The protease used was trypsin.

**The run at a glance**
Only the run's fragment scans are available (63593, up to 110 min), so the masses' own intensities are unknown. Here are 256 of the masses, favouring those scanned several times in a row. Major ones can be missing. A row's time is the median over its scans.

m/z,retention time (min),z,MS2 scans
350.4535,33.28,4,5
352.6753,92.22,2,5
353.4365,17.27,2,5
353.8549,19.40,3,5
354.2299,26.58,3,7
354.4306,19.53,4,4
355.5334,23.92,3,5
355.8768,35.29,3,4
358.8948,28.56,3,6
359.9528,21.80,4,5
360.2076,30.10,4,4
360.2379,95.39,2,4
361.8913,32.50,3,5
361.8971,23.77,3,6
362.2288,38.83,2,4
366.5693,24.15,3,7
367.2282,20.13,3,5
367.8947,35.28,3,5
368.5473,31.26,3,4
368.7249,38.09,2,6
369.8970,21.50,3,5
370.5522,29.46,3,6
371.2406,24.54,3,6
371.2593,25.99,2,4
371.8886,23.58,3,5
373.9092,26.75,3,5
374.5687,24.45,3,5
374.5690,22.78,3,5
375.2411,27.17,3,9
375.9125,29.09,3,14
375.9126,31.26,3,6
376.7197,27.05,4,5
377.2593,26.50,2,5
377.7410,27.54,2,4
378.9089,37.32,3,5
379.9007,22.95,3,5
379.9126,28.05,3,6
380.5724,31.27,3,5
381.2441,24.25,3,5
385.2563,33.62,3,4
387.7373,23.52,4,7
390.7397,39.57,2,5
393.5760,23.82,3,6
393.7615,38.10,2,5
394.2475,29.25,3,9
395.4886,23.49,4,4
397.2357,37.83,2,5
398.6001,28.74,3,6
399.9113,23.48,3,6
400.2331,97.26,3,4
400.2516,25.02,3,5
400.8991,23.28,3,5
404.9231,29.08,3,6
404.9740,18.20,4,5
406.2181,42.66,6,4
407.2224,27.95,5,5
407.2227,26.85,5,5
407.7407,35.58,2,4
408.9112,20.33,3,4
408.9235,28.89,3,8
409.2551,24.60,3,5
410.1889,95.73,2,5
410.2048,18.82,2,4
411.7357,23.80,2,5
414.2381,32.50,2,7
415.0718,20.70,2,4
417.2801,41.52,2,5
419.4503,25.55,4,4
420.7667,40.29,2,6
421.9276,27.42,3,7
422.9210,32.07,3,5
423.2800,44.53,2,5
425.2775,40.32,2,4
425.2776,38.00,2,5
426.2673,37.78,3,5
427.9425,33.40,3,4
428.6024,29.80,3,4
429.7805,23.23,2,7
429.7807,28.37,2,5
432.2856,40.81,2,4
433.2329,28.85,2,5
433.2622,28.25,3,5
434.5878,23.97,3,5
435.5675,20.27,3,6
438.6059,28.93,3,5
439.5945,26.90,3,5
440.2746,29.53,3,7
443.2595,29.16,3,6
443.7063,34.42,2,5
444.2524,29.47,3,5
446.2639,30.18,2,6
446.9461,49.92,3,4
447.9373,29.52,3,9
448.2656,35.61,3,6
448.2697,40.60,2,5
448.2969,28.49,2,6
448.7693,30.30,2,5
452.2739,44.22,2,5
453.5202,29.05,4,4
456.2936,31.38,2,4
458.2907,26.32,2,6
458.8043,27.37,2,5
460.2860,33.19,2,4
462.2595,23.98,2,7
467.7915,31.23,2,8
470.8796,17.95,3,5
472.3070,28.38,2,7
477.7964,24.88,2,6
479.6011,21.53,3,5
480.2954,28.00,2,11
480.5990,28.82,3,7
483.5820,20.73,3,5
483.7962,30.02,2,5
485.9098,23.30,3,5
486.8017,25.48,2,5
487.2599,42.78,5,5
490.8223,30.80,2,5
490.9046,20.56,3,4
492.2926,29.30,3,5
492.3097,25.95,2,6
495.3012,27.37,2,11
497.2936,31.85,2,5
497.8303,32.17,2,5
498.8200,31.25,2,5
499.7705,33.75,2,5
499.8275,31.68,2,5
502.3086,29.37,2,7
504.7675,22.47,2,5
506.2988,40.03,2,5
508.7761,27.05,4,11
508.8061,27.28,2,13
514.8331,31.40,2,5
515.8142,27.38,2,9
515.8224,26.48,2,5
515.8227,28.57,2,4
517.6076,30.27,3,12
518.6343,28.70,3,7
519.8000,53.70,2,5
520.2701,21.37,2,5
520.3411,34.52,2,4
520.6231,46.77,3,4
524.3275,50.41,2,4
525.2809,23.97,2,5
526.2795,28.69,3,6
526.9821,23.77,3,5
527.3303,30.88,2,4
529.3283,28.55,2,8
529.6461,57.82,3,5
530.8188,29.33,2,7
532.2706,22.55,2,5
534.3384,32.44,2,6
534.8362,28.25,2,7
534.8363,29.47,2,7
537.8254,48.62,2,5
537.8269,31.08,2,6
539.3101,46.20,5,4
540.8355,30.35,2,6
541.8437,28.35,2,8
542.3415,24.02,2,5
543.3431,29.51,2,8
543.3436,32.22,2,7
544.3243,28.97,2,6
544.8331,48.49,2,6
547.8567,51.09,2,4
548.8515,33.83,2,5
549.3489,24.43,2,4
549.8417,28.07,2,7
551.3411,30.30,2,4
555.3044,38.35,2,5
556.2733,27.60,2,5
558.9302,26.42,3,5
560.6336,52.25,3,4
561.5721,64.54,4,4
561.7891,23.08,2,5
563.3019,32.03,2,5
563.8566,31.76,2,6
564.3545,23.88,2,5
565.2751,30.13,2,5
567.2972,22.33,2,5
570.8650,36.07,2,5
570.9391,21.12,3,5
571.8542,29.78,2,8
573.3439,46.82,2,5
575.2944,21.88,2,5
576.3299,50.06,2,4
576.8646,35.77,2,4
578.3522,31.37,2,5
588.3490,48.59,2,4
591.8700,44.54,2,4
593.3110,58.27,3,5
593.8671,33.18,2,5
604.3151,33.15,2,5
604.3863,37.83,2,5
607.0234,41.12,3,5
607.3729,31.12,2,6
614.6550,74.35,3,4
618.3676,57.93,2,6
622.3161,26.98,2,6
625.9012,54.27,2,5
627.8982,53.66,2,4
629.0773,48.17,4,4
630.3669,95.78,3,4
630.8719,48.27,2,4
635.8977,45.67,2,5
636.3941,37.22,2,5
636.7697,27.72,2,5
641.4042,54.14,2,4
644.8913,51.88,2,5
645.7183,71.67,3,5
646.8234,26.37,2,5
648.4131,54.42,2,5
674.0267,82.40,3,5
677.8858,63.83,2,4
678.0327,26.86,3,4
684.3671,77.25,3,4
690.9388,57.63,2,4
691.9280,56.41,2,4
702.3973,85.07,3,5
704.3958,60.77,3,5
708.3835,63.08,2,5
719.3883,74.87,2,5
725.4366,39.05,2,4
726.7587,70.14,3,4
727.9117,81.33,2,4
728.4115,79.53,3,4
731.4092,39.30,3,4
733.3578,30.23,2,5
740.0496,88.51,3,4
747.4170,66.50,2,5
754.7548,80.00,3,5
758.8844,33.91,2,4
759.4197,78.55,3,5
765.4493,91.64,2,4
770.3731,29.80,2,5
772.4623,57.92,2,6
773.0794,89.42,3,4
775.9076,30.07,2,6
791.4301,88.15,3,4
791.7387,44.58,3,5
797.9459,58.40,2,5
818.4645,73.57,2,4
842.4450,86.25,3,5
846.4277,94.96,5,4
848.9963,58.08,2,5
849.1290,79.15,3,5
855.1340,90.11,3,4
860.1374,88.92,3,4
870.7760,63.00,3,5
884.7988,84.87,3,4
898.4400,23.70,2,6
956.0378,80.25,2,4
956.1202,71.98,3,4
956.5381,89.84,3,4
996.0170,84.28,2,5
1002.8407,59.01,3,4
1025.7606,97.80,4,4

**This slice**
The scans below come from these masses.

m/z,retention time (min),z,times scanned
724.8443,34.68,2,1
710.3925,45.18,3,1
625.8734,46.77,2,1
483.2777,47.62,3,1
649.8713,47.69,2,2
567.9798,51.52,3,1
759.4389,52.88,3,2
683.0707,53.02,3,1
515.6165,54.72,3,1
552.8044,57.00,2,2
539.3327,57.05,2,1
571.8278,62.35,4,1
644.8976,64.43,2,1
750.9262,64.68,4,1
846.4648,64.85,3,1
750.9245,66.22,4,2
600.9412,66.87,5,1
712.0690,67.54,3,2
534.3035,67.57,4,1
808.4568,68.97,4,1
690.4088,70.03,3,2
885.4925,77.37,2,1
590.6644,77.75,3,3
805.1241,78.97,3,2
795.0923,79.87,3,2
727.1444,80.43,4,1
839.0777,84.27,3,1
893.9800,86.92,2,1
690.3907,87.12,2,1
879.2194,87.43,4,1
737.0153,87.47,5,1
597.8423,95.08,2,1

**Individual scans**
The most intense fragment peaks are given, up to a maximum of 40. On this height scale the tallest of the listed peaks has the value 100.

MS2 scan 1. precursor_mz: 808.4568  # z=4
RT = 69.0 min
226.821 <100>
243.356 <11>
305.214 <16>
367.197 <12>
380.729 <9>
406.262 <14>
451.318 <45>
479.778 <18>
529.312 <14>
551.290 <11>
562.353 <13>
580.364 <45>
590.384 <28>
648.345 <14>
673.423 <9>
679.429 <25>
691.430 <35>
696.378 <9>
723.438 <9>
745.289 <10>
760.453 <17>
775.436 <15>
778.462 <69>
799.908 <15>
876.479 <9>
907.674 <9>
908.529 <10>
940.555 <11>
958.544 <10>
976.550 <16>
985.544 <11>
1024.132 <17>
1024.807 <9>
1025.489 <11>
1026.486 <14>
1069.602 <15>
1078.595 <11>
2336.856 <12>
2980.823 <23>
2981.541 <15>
Rank 1: [TMTpro]-TIATSPTVSVGEK[TMTpro]EQWTQVEK[TMTpro]
Estimated confidence: firm, 99%
Peak identities:
| m/z | ion |
|---|---|
| 305.214 | tag ion |
| 406.262 | b1 |
| 451.318 | y1 |
| 562.353 | y2-H2O |
| 580.364 | y2 |
| 590.384 | b3 |
| 673.423 | b4-H2O |
| 679.429 | y3 |
| 691.430 | b4 |
| 760.453 | b5-H2O |
| 778.462 | b5 |
| 908.529 | y5 |
| 940.555 | b13^2 |
| 958.544 | b7-H2O |
| 985.544 | y11^2 |
| 1069.602 | y13-H2O^2 |
| 1078.595 | y13^2 |

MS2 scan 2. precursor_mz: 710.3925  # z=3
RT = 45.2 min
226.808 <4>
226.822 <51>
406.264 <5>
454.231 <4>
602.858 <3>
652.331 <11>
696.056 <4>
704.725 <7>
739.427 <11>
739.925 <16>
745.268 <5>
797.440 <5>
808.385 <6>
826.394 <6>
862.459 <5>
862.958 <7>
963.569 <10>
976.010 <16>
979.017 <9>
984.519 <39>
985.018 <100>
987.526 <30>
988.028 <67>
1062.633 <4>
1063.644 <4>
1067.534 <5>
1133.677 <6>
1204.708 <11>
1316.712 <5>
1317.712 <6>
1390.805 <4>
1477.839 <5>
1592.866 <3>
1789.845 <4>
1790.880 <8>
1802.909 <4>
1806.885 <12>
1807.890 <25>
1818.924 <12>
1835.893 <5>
Rank 1: [TMTpro]-TMDSSVAAVNQGGK[TMTpro]R
Estimated confidence: firm, 99%
Peak identities:
| m/z | ion |
|---|---|
| 406.264 | b1 |
| 602.858 | y9^2 |
| 652.331 | b3 |
| 704.725 | p-NH3^3 |
| 739.427 | y12^2 |
| 739.925 | y12^2 13C |
| 808.385 | b5-H2O |
| 826.394 | b5 |
| 862.459 | y14^2 |
| 862.958 | y14^2 13C |
| 963.569 | y6 |
| 1062.633 | y7 |
| 1063.644 | y7 13C |
| 1067.534 | b8 |
| 1133.677 | y8 |
| 1204.708 | y9 |
| 1390.805 | y11 |
| 1477.839 | y12 |
| 1592.866 | y13 |

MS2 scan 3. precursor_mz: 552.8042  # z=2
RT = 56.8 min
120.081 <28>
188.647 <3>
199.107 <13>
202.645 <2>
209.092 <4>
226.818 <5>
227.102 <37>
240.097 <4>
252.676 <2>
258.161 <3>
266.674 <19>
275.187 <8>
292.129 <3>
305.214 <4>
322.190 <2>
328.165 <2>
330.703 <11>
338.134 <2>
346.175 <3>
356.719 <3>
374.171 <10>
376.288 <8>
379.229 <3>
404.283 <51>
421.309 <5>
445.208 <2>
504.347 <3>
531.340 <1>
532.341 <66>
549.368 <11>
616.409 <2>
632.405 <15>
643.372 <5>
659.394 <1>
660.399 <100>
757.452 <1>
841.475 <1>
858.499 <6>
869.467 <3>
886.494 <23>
Rank 1: not identified

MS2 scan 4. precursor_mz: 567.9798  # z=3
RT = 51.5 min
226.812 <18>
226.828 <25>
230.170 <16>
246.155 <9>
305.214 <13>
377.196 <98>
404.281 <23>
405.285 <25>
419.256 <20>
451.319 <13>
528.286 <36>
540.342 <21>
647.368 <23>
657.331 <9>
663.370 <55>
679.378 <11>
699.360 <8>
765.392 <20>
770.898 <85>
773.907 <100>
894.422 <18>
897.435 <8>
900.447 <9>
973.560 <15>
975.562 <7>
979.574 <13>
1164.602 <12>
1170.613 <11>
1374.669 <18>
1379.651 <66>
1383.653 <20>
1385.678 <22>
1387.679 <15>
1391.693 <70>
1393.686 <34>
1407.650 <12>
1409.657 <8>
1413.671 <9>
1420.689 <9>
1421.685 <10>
Rank 1: [TMTpro]-NIDK[TMTpro]MDMAR
Estimated confidence: firm, 99%
Peak identities:
| m/z | ion |
|---|---|
| 246.155 | y2 |
| 305.214 | tag ion |
| 377.196 | y3 |
| 419.256 | b1 |
| 528.286 | y6^2 |
| 540.342 | b4^2 |
| 647.368 | b3 |
| 663.370 | b6^2 |
| 679.378 | internal DK[TMTpro]M |

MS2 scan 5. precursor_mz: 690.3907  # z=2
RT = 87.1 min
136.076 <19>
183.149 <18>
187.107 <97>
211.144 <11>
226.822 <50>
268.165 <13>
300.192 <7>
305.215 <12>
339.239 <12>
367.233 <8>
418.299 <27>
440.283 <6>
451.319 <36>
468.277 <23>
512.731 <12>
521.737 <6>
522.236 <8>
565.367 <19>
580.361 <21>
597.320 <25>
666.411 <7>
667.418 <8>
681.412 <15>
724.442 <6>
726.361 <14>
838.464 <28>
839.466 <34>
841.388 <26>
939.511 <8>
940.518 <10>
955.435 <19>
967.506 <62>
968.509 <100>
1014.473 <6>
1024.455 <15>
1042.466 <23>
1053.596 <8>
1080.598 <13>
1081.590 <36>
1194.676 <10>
Rank 1: [TMTpro]-IFTGDEILPA
Estimated confidence: firm, 99%
Peak identities:
| m/z | ion |
|---|---|
| 187.107 | y2 |
| 300.192 | y3 |
| 305.215 | tag ion |
| 418.299 | b1 |
| 565.367 | b2 |
| 666.411 | b3 |
| 838.464 | b5 |
| 939.511 | a6 |
| 967.506 | b6 |
| 1080.598 | b7 |

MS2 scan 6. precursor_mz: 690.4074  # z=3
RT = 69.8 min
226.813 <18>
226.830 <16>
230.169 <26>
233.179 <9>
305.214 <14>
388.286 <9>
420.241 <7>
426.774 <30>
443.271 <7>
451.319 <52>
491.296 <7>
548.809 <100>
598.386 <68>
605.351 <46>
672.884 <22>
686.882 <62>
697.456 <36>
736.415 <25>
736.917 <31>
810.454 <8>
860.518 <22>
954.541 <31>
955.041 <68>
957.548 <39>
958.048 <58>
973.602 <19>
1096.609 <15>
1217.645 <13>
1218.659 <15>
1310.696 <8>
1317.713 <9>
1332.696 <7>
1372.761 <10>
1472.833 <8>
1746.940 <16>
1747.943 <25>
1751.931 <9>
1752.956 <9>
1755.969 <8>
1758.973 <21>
Rank 1: [TMTpro]-K[TMTpro]DEDLYVFK[TMTpro]
Estimated confidence: firm, 99%
Peak identities:
| m/z | ion |
|---|---|
| 305.214 | tag ion |
| 426.774 | b2^2 |
| 451.319 | y1 |
| 491.296 | b3^2 |
| 548.809 | b4^2 |
| 598.386 | y2 |
| 605.351 | b5^2 |
| 686.882 | b6^2 |
| 697.456 | y3 |
| 736.415 | b7^2 |
| 736.917 | b7^2 13C |
| 860.518 | y4 |
| 973.602 | y5 |
| 1096.609 | b4 |
| 1332.696 | y8 |
| 1372.761 | b6 |

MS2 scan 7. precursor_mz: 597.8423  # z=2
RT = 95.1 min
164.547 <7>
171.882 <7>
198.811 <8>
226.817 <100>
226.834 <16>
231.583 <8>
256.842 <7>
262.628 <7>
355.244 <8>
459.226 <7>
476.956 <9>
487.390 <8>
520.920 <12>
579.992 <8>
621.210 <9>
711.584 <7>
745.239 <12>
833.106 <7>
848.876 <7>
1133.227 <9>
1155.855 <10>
Rank 1: not identified

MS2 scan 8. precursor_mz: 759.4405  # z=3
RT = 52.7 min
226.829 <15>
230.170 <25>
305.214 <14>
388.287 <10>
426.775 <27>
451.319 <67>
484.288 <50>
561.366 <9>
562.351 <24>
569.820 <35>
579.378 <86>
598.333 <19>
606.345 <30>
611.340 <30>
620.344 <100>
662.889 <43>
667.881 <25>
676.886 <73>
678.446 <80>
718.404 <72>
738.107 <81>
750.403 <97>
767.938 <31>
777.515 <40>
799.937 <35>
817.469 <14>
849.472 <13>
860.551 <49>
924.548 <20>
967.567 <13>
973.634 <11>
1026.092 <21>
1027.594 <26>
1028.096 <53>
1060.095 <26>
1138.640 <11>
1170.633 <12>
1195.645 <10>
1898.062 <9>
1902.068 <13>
Rank 1: [TMTpro]-K[TMTpro]DDGNTIM[Oxidation]VVQK[TMTpro]
Estimated confidence: firm, 99%
Peak identities:
| m/z | ion |
|---|---|
| 305.214 | tag ion |
| 426.775 | b2^2 |
| 451.319 | y1 |
| 484.288 | b3^2 |
| 561.366 | y2-H2O |
| 562.351 | y2-NH3 |
| 569.820 | b5^2 |
| 579.378 | y2 |
| 611.340 | b6-H2O^2 |
| 620.344 | b6^2 |
| 667.881 | b7-H2O^2 |
| 676.886 | b7^2 |
| 678.446 | y3 |
| 738.107 | p-CH4SO^3 |
| 750.403 | b8^2 |
| 777.515 | y4 |
| 799.937 | b9^2 |
| 849.472 | b10^2 |
| 860.551 | y5-CH4SO |
| 924.548 | y5 |
| 967.567 | b3 |
| 973.634 | y6-CH4SO |
| 1138.640 | b5 |

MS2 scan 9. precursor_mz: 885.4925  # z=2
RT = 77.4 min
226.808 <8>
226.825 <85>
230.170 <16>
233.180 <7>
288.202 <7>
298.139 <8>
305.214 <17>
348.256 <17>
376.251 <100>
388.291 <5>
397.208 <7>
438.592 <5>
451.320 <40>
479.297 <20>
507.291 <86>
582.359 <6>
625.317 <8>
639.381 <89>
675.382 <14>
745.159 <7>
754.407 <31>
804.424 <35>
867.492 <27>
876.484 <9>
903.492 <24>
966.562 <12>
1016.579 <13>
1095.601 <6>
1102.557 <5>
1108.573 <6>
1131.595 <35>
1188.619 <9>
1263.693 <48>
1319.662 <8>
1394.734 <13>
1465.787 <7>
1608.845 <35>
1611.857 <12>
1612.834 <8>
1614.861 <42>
Rank 1: [TMTpro]-AMPAEVLDGMK[TMTpro]
Estimated confidence: firm, 99%
Peak identities:
| m/z | ion |
|---|---|
| 298.139 | internal PAE |
| 305.214 | tag ion |
| 348.256 | a1 |
| 376.251 | b1 |
| 397.208 | internal PAEV |
| 451.320 | y1 |
| 479.297 | a2 |
| 507.291 | b2 |
| 582.359 | y2 |
| 625.317 | internal PAEVLD |
| 639.381 | y3 |
| 675.382 | b4 |
| 754.407 | y4 |
| 804.424 | b5 |
| 867.492 | y5 |
| 876.484 | p-H2O^2 |
| 903.492 | b6 |
| 966.562 | y6 |
| 1016.579 | b7 |
| 1095.601 | y7 |
| 1131.595 | b8 |
| 1188.619 | b9 |
| 1263.693 | y9 |
| 1319.662 | b10 |
| 1394.734 | y10 |

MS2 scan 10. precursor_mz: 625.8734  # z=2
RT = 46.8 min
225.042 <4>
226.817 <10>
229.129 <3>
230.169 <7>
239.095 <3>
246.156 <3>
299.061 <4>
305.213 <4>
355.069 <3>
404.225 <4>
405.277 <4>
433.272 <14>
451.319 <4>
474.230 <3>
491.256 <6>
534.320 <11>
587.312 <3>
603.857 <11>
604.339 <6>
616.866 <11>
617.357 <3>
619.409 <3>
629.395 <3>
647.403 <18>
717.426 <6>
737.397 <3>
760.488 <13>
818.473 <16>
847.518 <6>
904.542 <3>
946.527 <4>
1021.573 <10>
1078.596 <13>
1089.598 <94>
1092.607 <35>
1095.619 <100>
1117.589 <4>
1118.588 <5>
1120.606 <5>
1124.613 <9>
Rank 1: [TMTpro]-QTILSGTAR
Estimated confidence: firm, 99%
Peak identities:
| m/z | ion |
|---|---|
| 229.129 | y2-NH3 |
| 246.156 | y2 |
| 305.213 | tag ion |
| 404.225 | y4 |
| 405.277 | a1 |
| 433.272 | b1 |
| 474.230 | y5-NH3 |
| 491.256 | y5 |
| 534.320 | b2 |
| 587.312 | y6-NH3 |
| 604.339 | y6 |
| 616.866 | p-H2O^2 |
| 617.357 | p-NH3^2 |
| 619.409 | a3 |
| 629.395 | b3-H2O |
| 647.403 | b3 |
| 717.426 | y7 |
| 760.488 | b4 |
| 818.473 | y8 |
| 847.518 | b5 |
| 904.542 | b6 |

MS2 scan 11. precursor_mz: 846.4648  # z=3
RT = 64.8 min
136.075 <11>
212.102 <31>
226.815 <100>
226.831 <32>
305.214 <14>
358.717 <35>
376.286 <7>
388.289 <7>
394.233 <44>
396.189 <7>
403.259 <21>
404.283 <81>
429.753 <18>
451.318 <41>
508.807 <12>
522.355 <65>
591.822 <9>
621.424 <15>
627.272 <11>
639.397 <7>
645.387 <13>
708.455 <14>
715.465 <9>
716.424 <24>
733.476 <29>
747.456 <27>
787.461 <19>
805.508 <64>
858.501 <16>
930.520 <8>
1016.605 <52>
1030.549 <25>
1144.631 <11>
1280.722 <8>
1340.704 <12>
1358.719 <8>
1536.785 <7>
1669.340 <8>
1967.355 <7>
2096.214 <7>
Rank 1: [TMTpro]-VPSGAAAGDLGGTYPNPSVAK[TMTpro]
Estimated confidence: firm, 99%
Peak identities:
| m/z | ion |
|---|---|
| 136.075 | immonium Y |
| 212.102 | internal PN |
| 305.214 | tag ion |
| 376.286 | a1 |
| 396.189 | internal PNPS |
| 403.259 | y5^2 |
| 404.283 | b1 |
| 451.318 | y1 |
| 508.807 | y7^2 |
| 522.355 | y2 |
| 621.424 | y3 |
| 645.387 | b4 |
| 708.455 | y4 |
| 716.424 | b5 |
| 787.461 | b6 |
| 805.508 | y5 |
| 858.501 | b7 |
| 1016.605 | y7 |
| 1030.549 | b9 |
| 1280.722 | y9 |
| 1340.704 | b13-H2O |
| 1358.719 | b13 |

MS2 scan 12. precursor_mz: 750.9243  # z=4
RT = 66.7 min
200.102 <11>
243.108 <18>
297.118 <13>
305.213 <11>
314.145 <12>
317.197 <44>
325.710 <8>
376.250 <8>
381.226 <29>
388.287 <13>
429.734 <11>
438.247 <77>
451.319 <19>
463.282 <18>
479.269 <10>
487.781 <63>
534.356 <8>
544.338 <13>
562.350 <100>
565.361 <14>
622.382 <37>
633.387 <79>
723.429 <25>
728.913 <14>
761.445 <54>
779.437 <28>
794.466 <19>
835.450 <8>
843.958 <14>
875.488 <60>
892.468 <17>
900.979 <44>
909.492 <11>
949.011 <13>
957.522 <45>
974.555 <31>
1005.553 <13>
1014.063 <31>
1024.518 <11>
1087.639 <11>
Rank 1: [TMTpro]-ASVAQNVILNETK[TMTpro]DDATGNK[TMTpro]
Estimated confidence: firm, 99%
Peak identities:
| m/z | ion |
|---|---|
| 200.102 | internal AQ |
| 243.108 | internal QN |
| 305.213 | tag ion |
| 314.145 | internal AQN |
| 376.250 | b1 |
| 451.319 | y1 |
| 463.282 | b2 |
| 534.356 | a3 |
| 544.338 | b3-H2O |
| 562.350 | b3 |
| 565.361 | y2 |
| 622.382 | y3 |
| 633.387 | b4 |
| 723.429 | y4 |
| 728.913 | y8^2 |
| 761.445 | b5 |
| 779.437 | y9^2 |
| 794.466 | y5 |
| 835.450 | y10-NH3^2 |
| 843.958 | y10^2 |
| 875.488 | b6 |
| 892.468 | y6-NH3 |
| 900.979 | y11^2 |
| 909.492 | y6 |
| 949.011 | y12-NH3^2 |
| 957.522 | y12^2 |
| 974.555 | b7 |
| 1005.553 | y13-NH3^2 |
| 1014.063 | y13^2 |
| 1024.518 | y7 |
| 1087.639 | b8 |

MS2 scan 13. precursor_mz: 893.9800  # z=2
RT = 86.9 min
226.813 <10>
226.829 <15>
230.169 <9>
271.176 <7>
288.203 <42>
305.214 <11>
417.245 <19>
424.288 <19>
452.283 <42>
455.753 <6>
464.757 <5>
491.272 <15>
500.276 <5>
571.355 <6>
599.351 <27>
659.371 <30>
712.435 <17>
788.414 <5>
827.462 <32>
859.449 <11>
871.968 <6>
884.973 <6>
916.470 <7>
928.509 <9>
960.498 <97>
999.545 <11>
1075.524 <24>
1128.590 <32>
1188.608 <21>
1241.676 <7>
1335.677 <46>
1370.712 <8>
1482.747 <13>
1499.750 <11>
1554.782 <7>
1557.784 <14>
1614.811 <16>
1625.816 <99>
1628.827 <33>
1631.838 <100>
Rank 1: [TMTpro]-FFIDTAEIEEIR
Estimated confidence: firm, 99%
Peak identities:
| m/z | ion |
|---|---|
| 271.176 | y2-NH3 |
| 288.203 | y2 |
| 305.214 | tag ion |
| 417.245 | y3 |
| 424.288 | a1 |
| 452.283 | b1 |
| 571.355 | a2 |
| 599.351 | b2 |
| 659.371 | y5 |
| 712.435 | b3 |
| 788.414 | y6 |
| 827.462 | b4 |
| 859.449 | y7 |
| 884.973 | p-H2O^2 |
| 928.509 | b5 |
| 960.498 | y8 |
| 999.545 | b6 |
| 1075.524 | y9 |
| 1128.590 | b7 |
| 1188.608 | y10 |
| 1241.676 | b8 |
| 1335.677 | y11 |
| 1370.712 | b9 |
| 1499.750 | b10 |

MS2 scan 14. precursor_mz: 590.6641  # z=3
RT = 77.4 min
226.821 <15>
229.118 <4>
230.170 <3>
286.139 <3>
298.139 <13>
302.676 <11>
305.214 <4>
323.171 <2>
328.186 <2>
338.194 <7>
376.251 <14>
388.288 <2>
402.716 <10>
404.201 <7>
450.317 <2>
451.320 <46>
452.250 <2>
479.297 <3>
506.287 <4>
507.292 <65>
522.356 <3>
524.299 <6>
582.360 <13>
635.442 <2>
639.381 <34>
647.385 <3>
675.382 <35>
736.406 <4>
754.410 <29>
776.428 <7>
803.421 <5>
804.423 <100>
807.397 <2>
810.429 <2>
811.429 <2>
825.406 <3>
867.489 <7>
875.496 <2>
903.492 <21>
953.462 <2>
The same neutral mass as scan 9, at another charge and at about the same time. Recurring here: that scan's b4, b5, b6, y1, y2, y3, y4 and y5.
Rank 1: [TMTpro]-AMPAEVLDGMK[TMTpro]
Estimated confidence: firm, 99%
Peak identities:
| m/z | ion |
|---|---|
| 229.118 | internal EV |
| 286.139 | internal LDG |
| 298.139 | internal PAE |
| 305.214 | tag ion |
| 328.186 | internal VLD |
| 376.251 | b1 |
| 451.320 | y1 |
| 479.297 | a2 |
| 507.292 | b2 |
| 582.360 | y2 |
| 639.381 | y3 |
| 647.385 | a4 |
| 675.382 | b4 |
| 754.410 | y4 |
| 776.428 | a5 |
| 804.423 | b5 |
| 867.489 | y5 |
| 875.496 | a6 |
| 903.492 | b6 |

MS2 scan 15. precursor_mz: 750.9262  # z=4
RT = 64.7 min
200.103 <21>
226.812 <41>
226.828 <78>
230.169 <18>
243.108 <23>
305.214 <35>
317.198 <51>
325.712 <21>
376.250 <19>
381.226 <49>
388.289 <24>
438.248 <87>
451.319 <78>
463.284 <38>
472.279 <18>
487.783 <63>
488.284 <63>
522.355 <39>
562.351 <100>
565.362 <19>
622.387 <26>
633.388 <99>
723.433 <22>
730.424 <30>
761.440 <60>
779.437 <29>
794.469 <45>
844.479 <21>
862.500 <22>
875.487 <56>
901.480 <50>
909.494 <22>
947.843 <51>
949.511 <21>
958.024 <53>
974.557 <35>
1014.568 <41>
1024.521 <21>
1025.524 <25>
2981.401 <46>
Same precursor as scan 12, but 2 min earlier. The peaks in common include scan 12's y1, y2, y3, y4, y5, y6, y7 and y9^2.
Rank 1: [TMTpro]-ASVAQNVILNETK[TMTpro]DDATGNK[TMTpro]
Estimated confidence: firm, 99%
Peak identities:
| m/z | ion |
|---|---|
| 200.103 | internal AQ |
| 243.108 | internal QN |
| 305.214 | tag ion |
| 376.250 | b1 |
| 451.319 | y1 |
| 463.284 | b2 |
| 562.351 | b3 |
| 565.362 | y2 |
| 622.387 | y3 |
| 633.388 | b4 |
| 723.433 | y4 |
| 761.440 | b5 |
| 779.437 | y9^2 |
| 794.469 | y5 |
| 875.487 | b6 |
| 909.494 | y6 |
| 974.557 | b7 |
| 1024.521 | y7 |
| 1025.524 | y7 13C |

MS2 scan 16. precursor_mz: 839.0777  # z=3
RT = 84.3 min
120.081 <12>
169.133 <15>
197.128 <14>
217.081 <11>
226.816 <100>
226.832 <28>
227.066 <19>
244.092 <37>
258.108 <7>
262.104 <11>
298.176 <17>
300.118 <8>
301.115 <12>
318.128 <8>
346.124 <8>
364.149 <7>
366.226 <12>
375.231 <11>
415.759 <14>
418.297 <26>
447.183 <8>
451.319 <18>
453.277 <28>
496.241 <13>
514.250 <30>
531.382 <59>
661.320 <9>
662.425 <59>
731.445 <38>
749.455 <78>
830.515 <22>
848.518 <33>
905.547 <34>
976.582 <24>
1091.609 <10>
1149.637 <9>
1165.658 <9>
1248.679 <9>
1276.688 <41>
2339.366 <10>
Rank 1: [TMTpro]-LLMSVGADGQPVTTDFTSEEN
Estimated confidence: firm, 99%
Peak identities:
| m/z | ion |
|---|---|
| 120.081 | immonium F |
| 169.133 | internal PV-CO |
| 197.128 | internal PV |
| 217.081 | internal TD |
| 244.092 | y2-H2O |
| 262.104 | y2 |
| 298.176 | internal PVT |
| 300.118 | internal TTD-H2O |
| 301.115 | internal DGQ |
| 318.128 | internal TTD |
| 346.124 | internal SEE |
| 364.149 | internal TDF |
| 418.297 | b1 |
| 514.250 | internal PVTTD |
| 531.382 | b2 |
| 661.320 | internal PVTTDF |
| 662.425 | b3 |
| 731.445 | b4-H2O |
| 749.455 | b4 |
| 830.515 | b5-H2O |
| 848.518 | b5 |
| 905.547 | b6 |
| 976.582 | b7 |
| 1091.609 | b8 |
| 1276.688 | b10 |

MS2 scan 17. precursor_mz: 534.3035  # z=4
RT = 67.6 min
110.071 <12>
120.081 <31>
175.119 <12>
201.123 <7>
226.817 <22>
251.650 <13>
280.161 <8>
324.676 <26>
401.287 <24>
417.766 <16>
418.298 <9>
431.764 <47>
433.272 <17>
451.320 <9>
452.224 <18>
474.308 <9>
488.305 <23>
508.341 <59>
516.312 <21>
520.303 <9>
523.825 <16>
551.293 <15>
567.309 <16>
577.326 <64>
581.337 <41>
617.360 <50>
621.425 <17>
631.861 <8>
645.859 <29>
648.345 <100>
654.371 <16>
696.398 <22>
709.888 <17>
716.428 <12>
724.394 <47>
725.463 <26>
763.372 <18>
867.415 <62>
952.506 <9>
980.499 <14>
Rank 1: [TMTpro]-LIGHHIADEQVTDILR
Estimated confidence: firm, 99%
Peak identities:
| m/z | ion |
|---|---|
| 110.071 | immonium H |
| 175.119 | y1 |
| 401.287 | y3 |
| 418.298 | b1 |
| 431.764 | b5^2 |
| 488.305 | b6^2 |
| 516.312 | y4 |
| 523.825 | b7^2 |
| 581.337 | b8^2 |
| 617.360 | y5 |
| 645.859 | b9^2 |
| 709.888 | b10^2 |
| 716.428 | y6 |
| 725.463 | b4 |
Another precursor seems to contribute: [TMTpro]-QSGFLDPVNYR, 3+, precursor 533.95. Ions: y3 452.224, b2 520.303, y4 551.293, b3 577.326, y5 648.345, b4 724.394, y6 763.372, b6 952.506

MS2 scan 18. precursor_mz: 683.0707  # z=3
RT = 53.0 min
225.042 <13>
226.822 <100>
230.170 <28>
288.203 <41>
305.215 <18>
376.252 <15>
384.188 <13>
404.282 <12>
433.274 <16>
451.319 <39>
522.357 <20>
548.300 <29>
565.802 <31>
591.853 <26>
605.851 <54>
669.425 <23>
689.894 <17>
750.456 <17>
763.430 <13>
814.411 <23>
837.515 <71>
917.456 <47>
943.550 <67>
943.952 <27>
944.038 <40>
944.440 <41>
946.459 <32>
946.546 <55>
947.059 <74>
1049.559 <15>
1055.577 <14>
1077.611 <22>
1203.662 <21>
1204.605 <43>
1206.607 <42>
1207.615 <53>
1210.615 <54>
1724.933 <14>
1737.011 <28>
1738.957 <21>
Rank 1: [TMTpro]-AGDK[TMTpro]TEPAFAK[TMTpro]
Estimated confidence: firm, 99%
Peak identities:
| m/z | ion |
|---|---|
| 305.215 | tag ion |
| 376.252 | b1 |
| 433.274 | b2 |
| 451.319 | y1 |
| 522.357 | y2 |
| 548.300 | b3 |
| 605.851 | b6^2 |
| 669.425 | y3 |
| 689.894 | b8^2 |
| 750.456 | y8^2 |
| 763.430 | b9^2 |
| 837.515 | y5 |

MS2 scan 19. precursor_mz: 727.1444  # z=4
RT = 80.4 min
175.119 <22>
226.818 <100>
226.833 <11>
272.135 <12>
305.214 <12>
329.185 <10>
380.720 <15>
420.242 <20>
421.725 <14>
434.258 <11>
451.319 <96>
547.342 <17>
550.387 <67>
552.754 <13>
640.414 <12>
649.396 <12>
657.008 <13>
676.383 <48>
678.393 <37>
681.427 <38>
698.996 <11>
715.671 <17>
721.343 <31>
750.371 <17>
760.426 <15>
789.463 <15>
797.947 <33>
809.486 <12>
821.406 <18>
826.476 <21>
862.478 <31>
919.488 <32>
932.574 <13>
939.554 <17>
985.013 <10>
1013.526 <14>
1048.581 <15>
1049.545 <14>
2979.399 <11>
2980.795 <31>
Rank 1: [TMTpro]-EIELED[Dehydrated]K[TMTpro]FENMGAQMVK[TMTpro]
Estimated confidence: tentative, 55%
Next best: [TMTpro]-EIELE[Dehydrated]DK[TMTpro]FENMGAQMVK[TMTpro] - speculative, 30%
Peak identities, assuming the first:
| m/z | ion |
|---|---|
| 305.214 | tag ion |
| 434.258 | b1 |
| 451.319 | y1 |
| 547.342 | b2 |
| 550.387 | y2 |
| 676.383 | b3 |
| 681.427 | y3 |
| 789.463 | b4 |
| 797.947 | b8^2 |
| 809.486 | y4 |
| 862.478 | b9^2 |
| 919.488 | b10^2 |
| 985.013 | b11^2 |
| 1013.526 | b12^2 |

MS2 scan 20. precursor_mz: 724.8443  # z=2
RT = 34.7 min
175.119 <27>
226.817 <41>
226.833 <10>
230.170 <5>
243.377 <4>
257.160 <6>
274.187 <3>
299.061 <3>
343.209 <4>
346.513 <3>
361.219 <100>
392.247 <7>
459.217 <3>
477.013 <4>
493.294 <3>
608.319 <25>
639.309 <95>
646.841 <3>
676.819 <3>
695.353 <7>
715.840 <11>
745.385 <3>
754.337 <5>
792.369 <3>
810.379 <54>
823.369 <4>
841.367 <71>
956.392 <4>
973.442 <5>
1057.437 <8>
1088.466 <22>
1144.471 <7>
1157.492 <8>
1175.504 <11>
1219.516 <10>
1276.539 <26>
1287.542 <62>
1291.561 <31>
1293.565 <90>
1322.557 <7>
Rank 1: [TMTpro]-STDSDYDSVR
Estimated confidence: firm, 99%
Peak identities:
| m/z | ion |
|---|---|
| 175.119 | y1 |
| 257.160 | y2-NH3 |
| 274.187 | y2 |
| 343.209 | y3-H2O |
| 361.219 | y3 |
| 392.247 | b1 |
| 459.217 | y4-NH3 |
| 493.294 | b2 |
| 608.319 | b3 |
| 639.309 | y5 |
| 695.353 | b4 |
| 715.840 | p-H2O^2 |
| 754.337 | y6 |
| 792.369 | b5-H2O |
| 810.379 | b5 |
| 841.367 | y7 |
| 956.392 | y8 |
| 973.442 | b6 |
| 1057.437 | y9 |
| 1088.466 | b7 |
| 1157.492 | b8-H2O |
| 1175.504 | b8 |

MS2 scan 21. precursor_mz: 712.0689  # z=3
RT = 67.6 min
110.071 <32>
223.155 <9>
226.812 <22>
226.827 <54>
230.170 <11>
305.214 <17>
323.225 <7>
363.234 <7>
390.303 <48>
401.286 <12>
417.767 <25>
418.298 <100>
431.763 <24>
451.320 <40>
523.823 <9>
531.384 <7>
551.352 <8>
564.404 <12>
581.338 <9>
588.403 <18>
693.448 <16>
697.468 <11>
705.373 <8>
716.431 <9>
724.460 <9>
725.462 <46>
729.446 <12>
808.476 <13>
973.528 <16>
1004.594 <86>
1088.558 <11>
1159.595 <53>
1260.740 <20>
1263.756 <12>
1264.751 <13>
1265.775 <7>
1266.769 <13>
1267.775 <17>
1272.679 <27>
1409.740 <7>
Same neutral mass as scan 17, at another charge and at about the same time. The peaks in common include that scan's b1, b4, b5^2, b7^2, b8^2, y3 and y6.
Rank 1: [TMTpro]-LIGHHIADEQVTDILR
Estimated confidence: firm, 99%
Peak identities:
| m/z | ion |
|---|---|
| 110.071 | immonium H |
| 305.214 | tag ion |
| 363.234 | b4^2 |
| 390.303 | a1 |
| 401.286 | y3 |
| 418.298 | b1 |
| 431.763 | b5^2 |
| 523.823 | b7^2 |
| 531.384 | b2 |
| 581.338 | b8^2 |
| 588.403 | b3 |
| 697.468 | a4 |
| 705.373 | y12^2 |
| 716.431 | y6 |
| 725.462 | b4 |
| 973.528 | y8 |
| 1088.558 | y9 |
| 1159.595 | y10 |
| 1272.679 | y11 |
| 1409.740 | y12 |

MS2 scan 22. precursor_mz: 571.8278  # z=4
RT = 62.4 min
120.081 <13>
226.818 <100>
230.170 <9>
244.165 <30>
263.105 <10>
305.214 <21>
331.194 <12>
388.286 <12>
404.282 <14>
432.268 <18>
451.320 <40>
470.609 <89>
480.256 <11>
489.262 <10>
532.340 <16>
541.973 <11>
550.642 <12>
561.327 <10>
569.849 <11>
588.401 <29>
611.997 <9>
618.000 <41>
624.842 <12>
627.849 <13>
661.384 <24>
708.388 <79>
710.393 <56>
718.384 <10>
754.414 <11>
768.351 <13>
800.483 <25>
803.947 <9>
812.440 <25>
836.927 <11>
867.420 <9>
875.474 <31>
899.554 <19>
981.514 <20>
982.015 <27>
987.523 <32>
Rank 1: [TMTpro]-AGVEVDDRGFIRVDK[TMTpro]
Estimated confidence: good, 90%
Peak identities:
| m/z | ion |
|---|---|
| 120.081 | immonium F |
| 305.214 | tag ion |
| 432.268 | y8^3 |
| 451.320 | y1 |
| 470.609 | y9^3 |
| 532.340 | b3 |
| 541.973 | y11^3 |
| 569.849 | y7^2 |
| 611.997 | b14^3 |
| 661.384 | b4 |
| 754.414 | y10-NH3^2 |
| 803.947 | y11-NH3^2 |
| 875.474 | b6 |

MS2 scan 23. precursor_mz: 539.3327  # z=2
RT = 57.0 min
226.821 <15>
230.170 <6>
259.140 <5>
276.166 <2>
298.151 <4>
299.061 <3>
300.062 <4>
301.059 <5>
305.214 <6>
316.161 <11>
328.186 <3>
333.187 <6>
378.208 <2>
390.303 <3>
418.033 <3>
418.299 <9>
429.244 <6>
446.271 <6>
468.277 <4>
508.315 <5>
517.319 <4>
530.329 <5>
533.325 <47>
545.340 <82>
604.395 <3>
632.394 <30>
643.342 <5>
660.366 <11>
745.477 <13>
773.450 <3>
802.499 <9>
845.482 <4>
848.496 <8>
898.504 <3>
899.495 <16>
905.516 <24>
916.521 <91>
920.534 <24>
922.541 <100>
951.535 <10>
Rank 1: [TMTpro]-IDVIGTR
Estimated confidence: firm, 99%
Peak identities:
| m/z | ion |
|---|---|
| 259.140 | y2-NH3 |
| 276.166 | y2 |
| 305.214 | tag ion |
| 316.161 | y3-NH3 |
| 328.186 | internal DVI |
| 333.187 | y3 |
| 390.303 | a1 |
| 418.299 | b1 |
| 429.244 | y4-NH3 |
| 446.271 | y4 |
| 530.329 | p-H2O^2 |
| 533.325 | b2 |
| 545.340 | y5 |
| 604.395 | a3 |
| 632.394 | b3 |
| 643.342 | y6-NH3 |
| 660.366 | y6 |
| 745.477 | b4 |
| 802.499 | b5 |

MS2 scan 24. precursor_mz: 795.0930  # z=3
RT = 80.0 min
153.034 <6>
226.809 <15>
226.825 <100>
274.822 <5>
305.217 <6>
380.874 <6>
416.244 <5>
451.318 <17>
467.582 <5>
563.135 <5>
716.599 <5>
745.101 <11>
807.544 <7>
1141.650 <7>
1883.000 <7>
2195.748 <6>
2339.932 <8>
Rank 1: unassigned

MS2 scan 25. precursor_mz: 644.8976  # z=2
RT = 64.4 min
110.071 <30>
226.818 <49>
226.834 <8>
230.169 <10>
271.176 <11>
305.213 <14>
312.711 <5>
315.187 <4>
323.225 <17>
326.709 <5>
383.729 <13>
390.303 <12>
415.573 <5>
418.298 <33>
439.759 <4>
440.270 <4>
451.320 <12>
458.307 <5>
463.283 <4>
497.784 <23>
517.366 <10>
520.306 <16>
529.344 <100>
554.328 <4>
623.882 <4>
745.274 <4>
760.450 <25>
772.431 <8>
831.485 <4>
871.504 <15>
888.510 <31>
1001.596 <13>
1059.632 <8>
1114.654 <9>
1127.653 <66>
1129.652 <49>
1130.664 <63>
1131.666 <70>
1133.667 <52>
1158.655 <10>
Rank 1: [TMTpro]-LVQDAGIIR
Estimated confidence: firm, 99%
Peak identities:
| m/z | ion |
|---|---|
| 271.176 | y2-NH3 |
| 305.213 | tag ion |
| 390.303 | a1 |
| 418.298 | b1 |
| 458.307 | y4 |
| 517.366 | b2 |
| 529.344 | y5 |
| 760.450 | b4 |
| 772.431 | y7 |
| 831.485 | b5 |
| 871.504 | y8 |
| 888.510 | b6 |
| 1001.596 | b7 |

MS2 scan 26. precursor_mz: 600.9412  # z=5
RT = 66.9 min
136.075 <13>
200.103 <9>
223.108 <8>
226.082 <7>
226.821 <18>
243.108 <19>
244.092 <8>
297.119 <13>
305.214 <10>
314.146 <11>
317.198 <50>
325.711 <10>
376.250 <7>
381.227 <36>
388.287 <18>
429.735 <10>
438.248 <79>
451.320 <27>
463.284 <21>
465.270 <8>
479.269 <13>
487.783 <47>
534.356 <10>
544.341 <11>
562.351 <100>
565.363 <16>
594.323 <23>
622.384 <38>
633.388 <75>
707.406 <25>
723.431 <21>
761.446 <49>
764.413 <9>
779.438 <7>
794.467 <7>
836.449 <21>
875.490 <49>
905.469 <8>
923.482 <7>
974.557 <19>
Same neutral mass as scan 12, at another charge and at about the same time. The peaks in common include that scan's b6, b7, y1, y2, y3, y4, y5 and y9^2.
Rank 1: [TMTpro]-ASVAQNVILNETK[TMTpro]DDATGNK[TMTpro]
Estimated confidence: firm, 99%
Peak identities:
| m/z | ion |
|---|---|
| 200.103 | internal AQ |
| 226.082 | internal NE-H2O |
| 243.108 | internal QN |
| 244.092 | internal NE |
| 305.214 | tag ion |
| 314.146 | internal AQN |
| 376.250 | b1 |
| 451.320 | y1 |
| 463.284 | b2 |
| 534.356 | a3 |
| 544.341 | b3-H2O |
| 562.351 | b3 |
| 565.363 | y2 |
| 622.384 | y3 |
| 633.388 | b4 |
| 723.431 | y4 |
| 761.446 | b5 |
| 764.413 | internal TK[TMTpro]DD |
| 779.438 | y9^2 |
| 794.467 | y5 |
| 875.490 | b6 |
| 974.557 | b7 |

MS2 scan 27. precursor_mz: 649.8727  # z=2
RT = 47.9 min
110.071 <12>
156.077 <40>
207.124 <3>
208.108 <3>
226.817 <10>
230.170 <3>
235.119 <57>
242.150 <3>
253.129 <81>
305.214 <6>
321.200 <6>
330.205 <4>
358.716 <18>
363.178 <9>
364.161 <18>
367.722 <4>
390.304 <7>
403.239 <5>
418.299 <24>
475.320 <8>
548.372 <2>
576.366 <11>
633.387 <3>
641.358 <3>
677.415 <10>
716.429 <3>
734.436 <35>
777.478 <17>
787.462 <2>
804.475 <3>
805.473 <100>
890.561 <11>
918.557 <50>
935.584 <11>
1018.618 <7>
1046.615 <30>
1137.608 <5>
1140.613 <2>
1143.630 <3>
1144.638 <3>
Rank 1: [TMTpro]-IGTTGAIQPH
Estimated confidence: firm, 99%
Peak identities:
| m/z | ion |
|---|---|
| 110.071 | immonium H |
| 156.077 | y1 |
| 235.119 | y2-H2O |
| 242.150 | internal IQ |
| 253.129 | y2 |
| 305.214 | tag ion |
| 363.178 | y3-H2O |
| 364.161 | y3-NH3 |
| 390.304 | a1 |
| 418.299 | b1 |
| 475.320 | b2 |
| 548.372 | a3 |
| 576.366 | b3 |
| 641.358 | p-NH3^2 |
| 677.415 | b4 |
| 716.429 | b5-H2O |
| 734.436 | b5 |
| 777.478 | a6 |
| 787.462 | b6-H2O |
| 805.473 | b6 |
| 890.561 | a7 |
| 918.557 | b7 |
| 1018.618 | a8 |
| 1046.615 | b8 |

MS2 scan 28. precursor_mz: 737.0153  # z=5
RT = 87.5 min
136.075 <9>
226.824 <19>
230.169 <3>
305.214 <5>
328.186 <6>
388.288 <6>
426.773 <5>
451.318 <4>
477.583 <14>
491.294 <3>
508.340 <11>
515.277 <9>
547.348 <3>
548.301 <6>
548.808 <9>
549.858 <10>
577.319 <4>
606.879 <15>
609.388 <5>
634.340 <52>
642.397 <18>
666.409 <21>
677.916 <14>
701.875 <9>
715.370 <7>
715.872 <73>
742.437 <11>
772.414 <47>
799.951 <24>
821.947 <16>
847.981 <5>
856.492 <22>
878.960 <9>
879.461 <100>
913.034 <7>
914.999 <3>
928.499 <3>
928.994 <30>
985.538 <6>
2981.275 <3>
Rank 1: [TMTpro]-K[TMTpro]DEDGNYLVDVILDEAANK[TMTpro]GTGK[TMTpro]
Estimated confidence: firm, 99%
Peak identities:
| m/z | ion |
|---|---|
| 136.075 | immonium Y |
| 305.214 | tag ion |
| 328.186 | internal LVD |
| 426.773 | b2^2 |
| 451.318 | y1 |
| 491.294 | b3^2 |
| 508.340 | y2 |
| 547.348 | internal NK[TMTpro] |
| 548.808 | b4^2 |
| 549.858 | y5^2 |
| 577.319 | b5^2 |
| 606.879 | y6^2 |
| 609.388 | y3 |
| 634.340 | b6^2 |
| 642.397 | y7^2 |
| 666.409 | y4 |
| 677.916 | y8^2 |
| 715.872 | b7^2 |
| 742.437 | y9^2 |
| 772.414 | b8^2 |
| 799.951 | y10^2 |
| 821.947 | b9^2 |
| 847.981 | y11-NH3^2 |
| 856.492 | y11^2 |
| 879.461 | b10^2 |
| 913.034 | y12^2 |
| 928.994 | b11^2 |
| 985.538 | b12^2 |

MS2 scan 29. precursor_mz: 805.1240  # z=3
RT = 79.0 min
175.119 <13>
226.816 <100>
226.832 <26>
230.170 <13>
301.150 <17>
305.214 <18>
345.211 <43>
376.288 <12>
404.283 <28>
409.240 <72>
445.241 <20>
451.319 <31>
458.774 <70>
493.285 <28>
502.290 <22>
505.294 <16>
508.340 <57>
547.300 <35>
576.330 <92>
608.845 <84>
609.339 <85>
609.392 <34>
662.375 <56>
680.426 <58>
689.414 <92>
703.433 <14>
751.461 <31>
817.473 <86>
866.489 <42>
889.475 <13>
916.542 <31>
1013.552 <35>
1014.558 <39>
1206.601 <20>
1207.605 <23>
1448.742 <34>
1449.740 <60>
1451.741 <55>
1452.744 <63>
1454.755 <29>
Rank 1: [TMTpro]-EAAIQVSNVAIFN[Deamidated]AATGK[TMTpro]
Estimated confidence: firm, 99%
Peak identities:
| m/z | ion |
|---|---|
| 301.150 | internal VSN |
| 305.214 | tag ion |
| 451.319 | y1 |
| 505.294 | b2 |
| 508.340 | y2 |
| 576.330 | b3 |
| 609.392 | y3 |
| 680.426 | y4 |
| 689.414 | b4 |
| 751.461 | y5 |
| 817.473 | b5 |
| 866.489 | y6 |
| 916.542 | b6 |
| 1013.552 | y7 |
| 1014.558 | y7 13C |

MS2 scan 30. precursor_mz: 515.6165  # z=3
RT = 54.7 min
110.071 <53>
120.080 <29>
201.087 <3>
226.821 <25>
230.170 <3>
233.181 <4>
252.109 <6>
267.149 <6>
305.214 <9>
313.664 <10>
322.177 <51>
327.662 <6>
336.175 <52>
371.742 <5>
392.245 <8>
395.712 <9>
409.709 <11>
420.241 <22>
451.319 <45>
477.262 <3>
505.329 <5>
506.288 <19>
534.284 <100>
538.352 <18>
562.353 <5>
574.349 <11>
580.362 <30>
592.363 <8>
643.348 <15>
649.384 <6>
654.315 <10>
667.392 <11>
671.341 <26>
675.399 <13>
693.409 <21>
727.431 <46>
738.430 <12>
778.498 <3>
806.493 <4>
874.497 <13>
Rank 1: [TMTpro]-DNHFFEK[TMTpro]
Estimated confidence: firm, 99%
Peak identities:
| m/z | ion |
|---|---|
| 110.071 | immonium H |
| 120.080 | immonium F |
| 252.109 | internal NH |
| 305.214 | tag ion |
| 327.662 | b3-NH3^2 |
| 336.175 | b3^2 |
| 392.245 | a1 |
| 409.709 | b4^2 |
| 420.241 | b1 |
| 451.319 | y1 |
| 534.284 | b2 |
| 562.353 | y2-H2O |
| 580.362 | y2 |
| 643.348 | a3 |
| 654.315 | b3-NH3 |
| 671.341 | b3 |
| 727.431 | y3 |
| 874.497 | y4 |

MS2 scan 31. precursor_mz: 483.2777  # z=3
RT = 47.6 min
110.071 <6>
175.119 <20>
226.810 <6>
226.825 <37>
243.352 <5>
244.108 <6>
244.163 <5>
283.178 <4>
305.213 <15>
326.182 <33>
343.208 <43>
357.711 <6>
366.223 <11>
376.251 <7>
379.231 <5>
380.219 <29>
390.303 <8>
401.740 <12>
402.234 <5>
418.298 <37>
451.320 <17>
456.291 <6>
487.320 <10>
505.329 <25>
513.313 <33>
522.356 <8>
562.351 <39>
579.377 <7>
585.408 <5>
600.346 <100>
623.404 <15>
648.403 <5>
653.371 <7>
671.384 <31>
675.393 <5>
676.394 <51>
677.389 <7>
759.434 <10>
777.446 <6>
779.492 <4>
Rank 1: [TMTpro]-LSGNTASGLPAR
Estimated confidence: firm, 99%
Peak identities:
| m/z | ion |
|---|---|
| 175.119 | y1 |
| 305.213 | tag ion |
| 326.182 | y3-NH3 |
| 343.208 | y3 |
| 390.303 | a1 |
| 418.298 | b1 |
| 456.291 | y4 |
| 487.320 | b2-H2O |
| 505.329 | b2 |
| 513.313 | y5 |
| 562.351 | b3 |
| 600.346 | y6 |
| 648.403 | a4 |
| 653.371 | y7-H2O |
| 671.384 | y7 |
| 676.394 | b4 |
| 759.434 | b5-H2O |
| 777.446 | b5 |

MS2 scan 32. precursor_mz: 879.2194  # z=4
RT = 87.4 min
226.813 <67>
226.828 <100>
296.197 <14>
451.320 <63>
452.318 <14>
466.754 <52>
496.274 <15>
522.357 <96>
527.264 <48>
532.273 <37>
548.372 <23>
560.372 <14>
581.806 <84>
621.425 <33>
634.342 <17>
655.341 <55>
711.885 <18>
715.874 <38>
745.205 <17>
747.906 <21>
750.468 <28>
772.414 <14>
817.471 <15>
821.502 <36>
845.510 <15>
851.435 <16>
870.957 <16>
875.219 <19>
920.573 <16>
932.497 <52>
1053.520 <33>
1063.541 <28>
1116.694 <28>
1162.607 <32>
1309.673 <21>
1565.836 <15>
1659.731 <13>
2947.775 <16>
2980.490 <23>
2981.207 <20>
Rank 1: [TMTpro]-AALEGADMVFIAAGM[Oxidation]GGGTGTGAAPVVAEVAK[TMTpro]
Estimated confidence: good, 90%
Peak identities:
| m/z | ion |
|---|---|
| 296.197 | internal PVV |
| 451.320 | y1 |
| 496.274 | internal PVVAE |
| 522.357 | y2 |
| 560.372 | b3 |
| 621.425 | y3 |
| 750.468 | y4 |
| 817.471 | b6 |
| 821.502 | y5 |
| 920.573 | y6 |
| 932.497 | b7 |
| 1063.541 | b8 |
| 1116.694 | y8 |
| 1162.607 | b9 |
| 1309.673 | b10 |

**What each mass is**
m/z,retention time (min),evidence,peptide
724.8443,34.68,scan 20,[TMTpro]-STDSDYDSVR
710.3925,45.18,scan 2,[TMTpro]-TMDSSVAAVNQGGK[TMTpro]R
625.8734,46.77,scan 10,[TMTpro]-QTILSGTAR
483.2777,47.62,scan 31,[TMTpro]-LSGNTASGLPAR
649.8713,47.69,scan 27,[TMTpro]-IGTTGAIQPH
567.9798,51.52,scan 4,[TMTpro]-NIDK[TMTpro]MDMAR
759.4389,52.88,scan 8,[TMTpro]-K[TMTpro]DDGNTIM[Oxidation]VVQK[TMTpro]
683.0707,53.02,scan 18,[TMTpro]-AGDK[TMTpro]TEPAFAK[TMTpro]
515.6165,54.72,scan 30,[TMTpro]-DNHFFEK[TMTpro]
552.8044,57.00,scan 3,unassigned
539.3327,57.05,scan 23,[TMTpro]-IDVIGTR
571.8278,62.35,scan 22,[TMTpro]-AGVEVDDRGFIRVDK[TMTpro]
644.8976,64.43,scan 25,[TMTpro]-LVQDAGIIR
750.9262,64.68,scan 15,[TMTpro]-ASVAQNVILNETK[TMTpro]DDATGNK[TMTpro]
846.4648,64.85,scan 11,[TMTpro]-VPSGAAAGDLGGTYPNPSVAK[TMTpro]
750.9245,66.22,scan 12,[TMTpro]-ASVAQNVILNETK[TMTpro]DDATGNK[TMTpro]
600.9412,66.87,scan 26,[TMTpro]-ASVAQNVILNETK[TMTpro]DDATGNK[TMTpro]
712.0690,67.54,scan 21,[TMTpro]-LIGHHIADEQVTDILR
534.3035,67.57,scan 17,[TMTpro]-LIGHHIADEQVTDILR
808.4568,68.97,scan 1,[TMTpro]-TIATSPTVSVGEK[TMTpro]EQWTQVEK[TMTpro]
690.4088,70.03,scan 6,[TMTpro]-K[TMTpro]DEDLYVFK[TMTpro]
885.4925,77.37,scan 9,[TMTpro]-AMPAEVLDGMK[TMTpro]
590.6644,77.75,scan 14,[TMTpro]-AMPAEVLDGMK[TMTpro]
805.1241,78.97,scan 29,[TMTpro]-EAAIQVSNVAIFN[Deamidated]AATGK[TMTpro]
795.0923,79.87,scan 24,unassigned
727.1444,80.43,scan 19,[TMTpro]-EIELED[Dehydrated]K[TMTpro]FENMGAQMVK[TMTpro] (site uncertain)
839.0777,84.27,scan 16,[TMTpro]-LLMSVGADGQPVTTDFTSEEN
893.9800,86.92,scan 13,[TMTpro]-FFIDTAEIEEIR
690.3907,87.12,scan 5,[TMTpro]-IFTGDEILPA
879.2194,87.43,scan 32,[TMTpro]-AALEGADMVFIAAGM[Oxidation]GGGTGTGAAPVVAEVAK[TMTpro]
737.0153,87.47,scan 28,[TMTpro]-K[TMTpro]DEDGNYLVDVILDEAANK[TMTpro]GTGK[TMTpro]
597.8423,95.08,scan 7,unassigned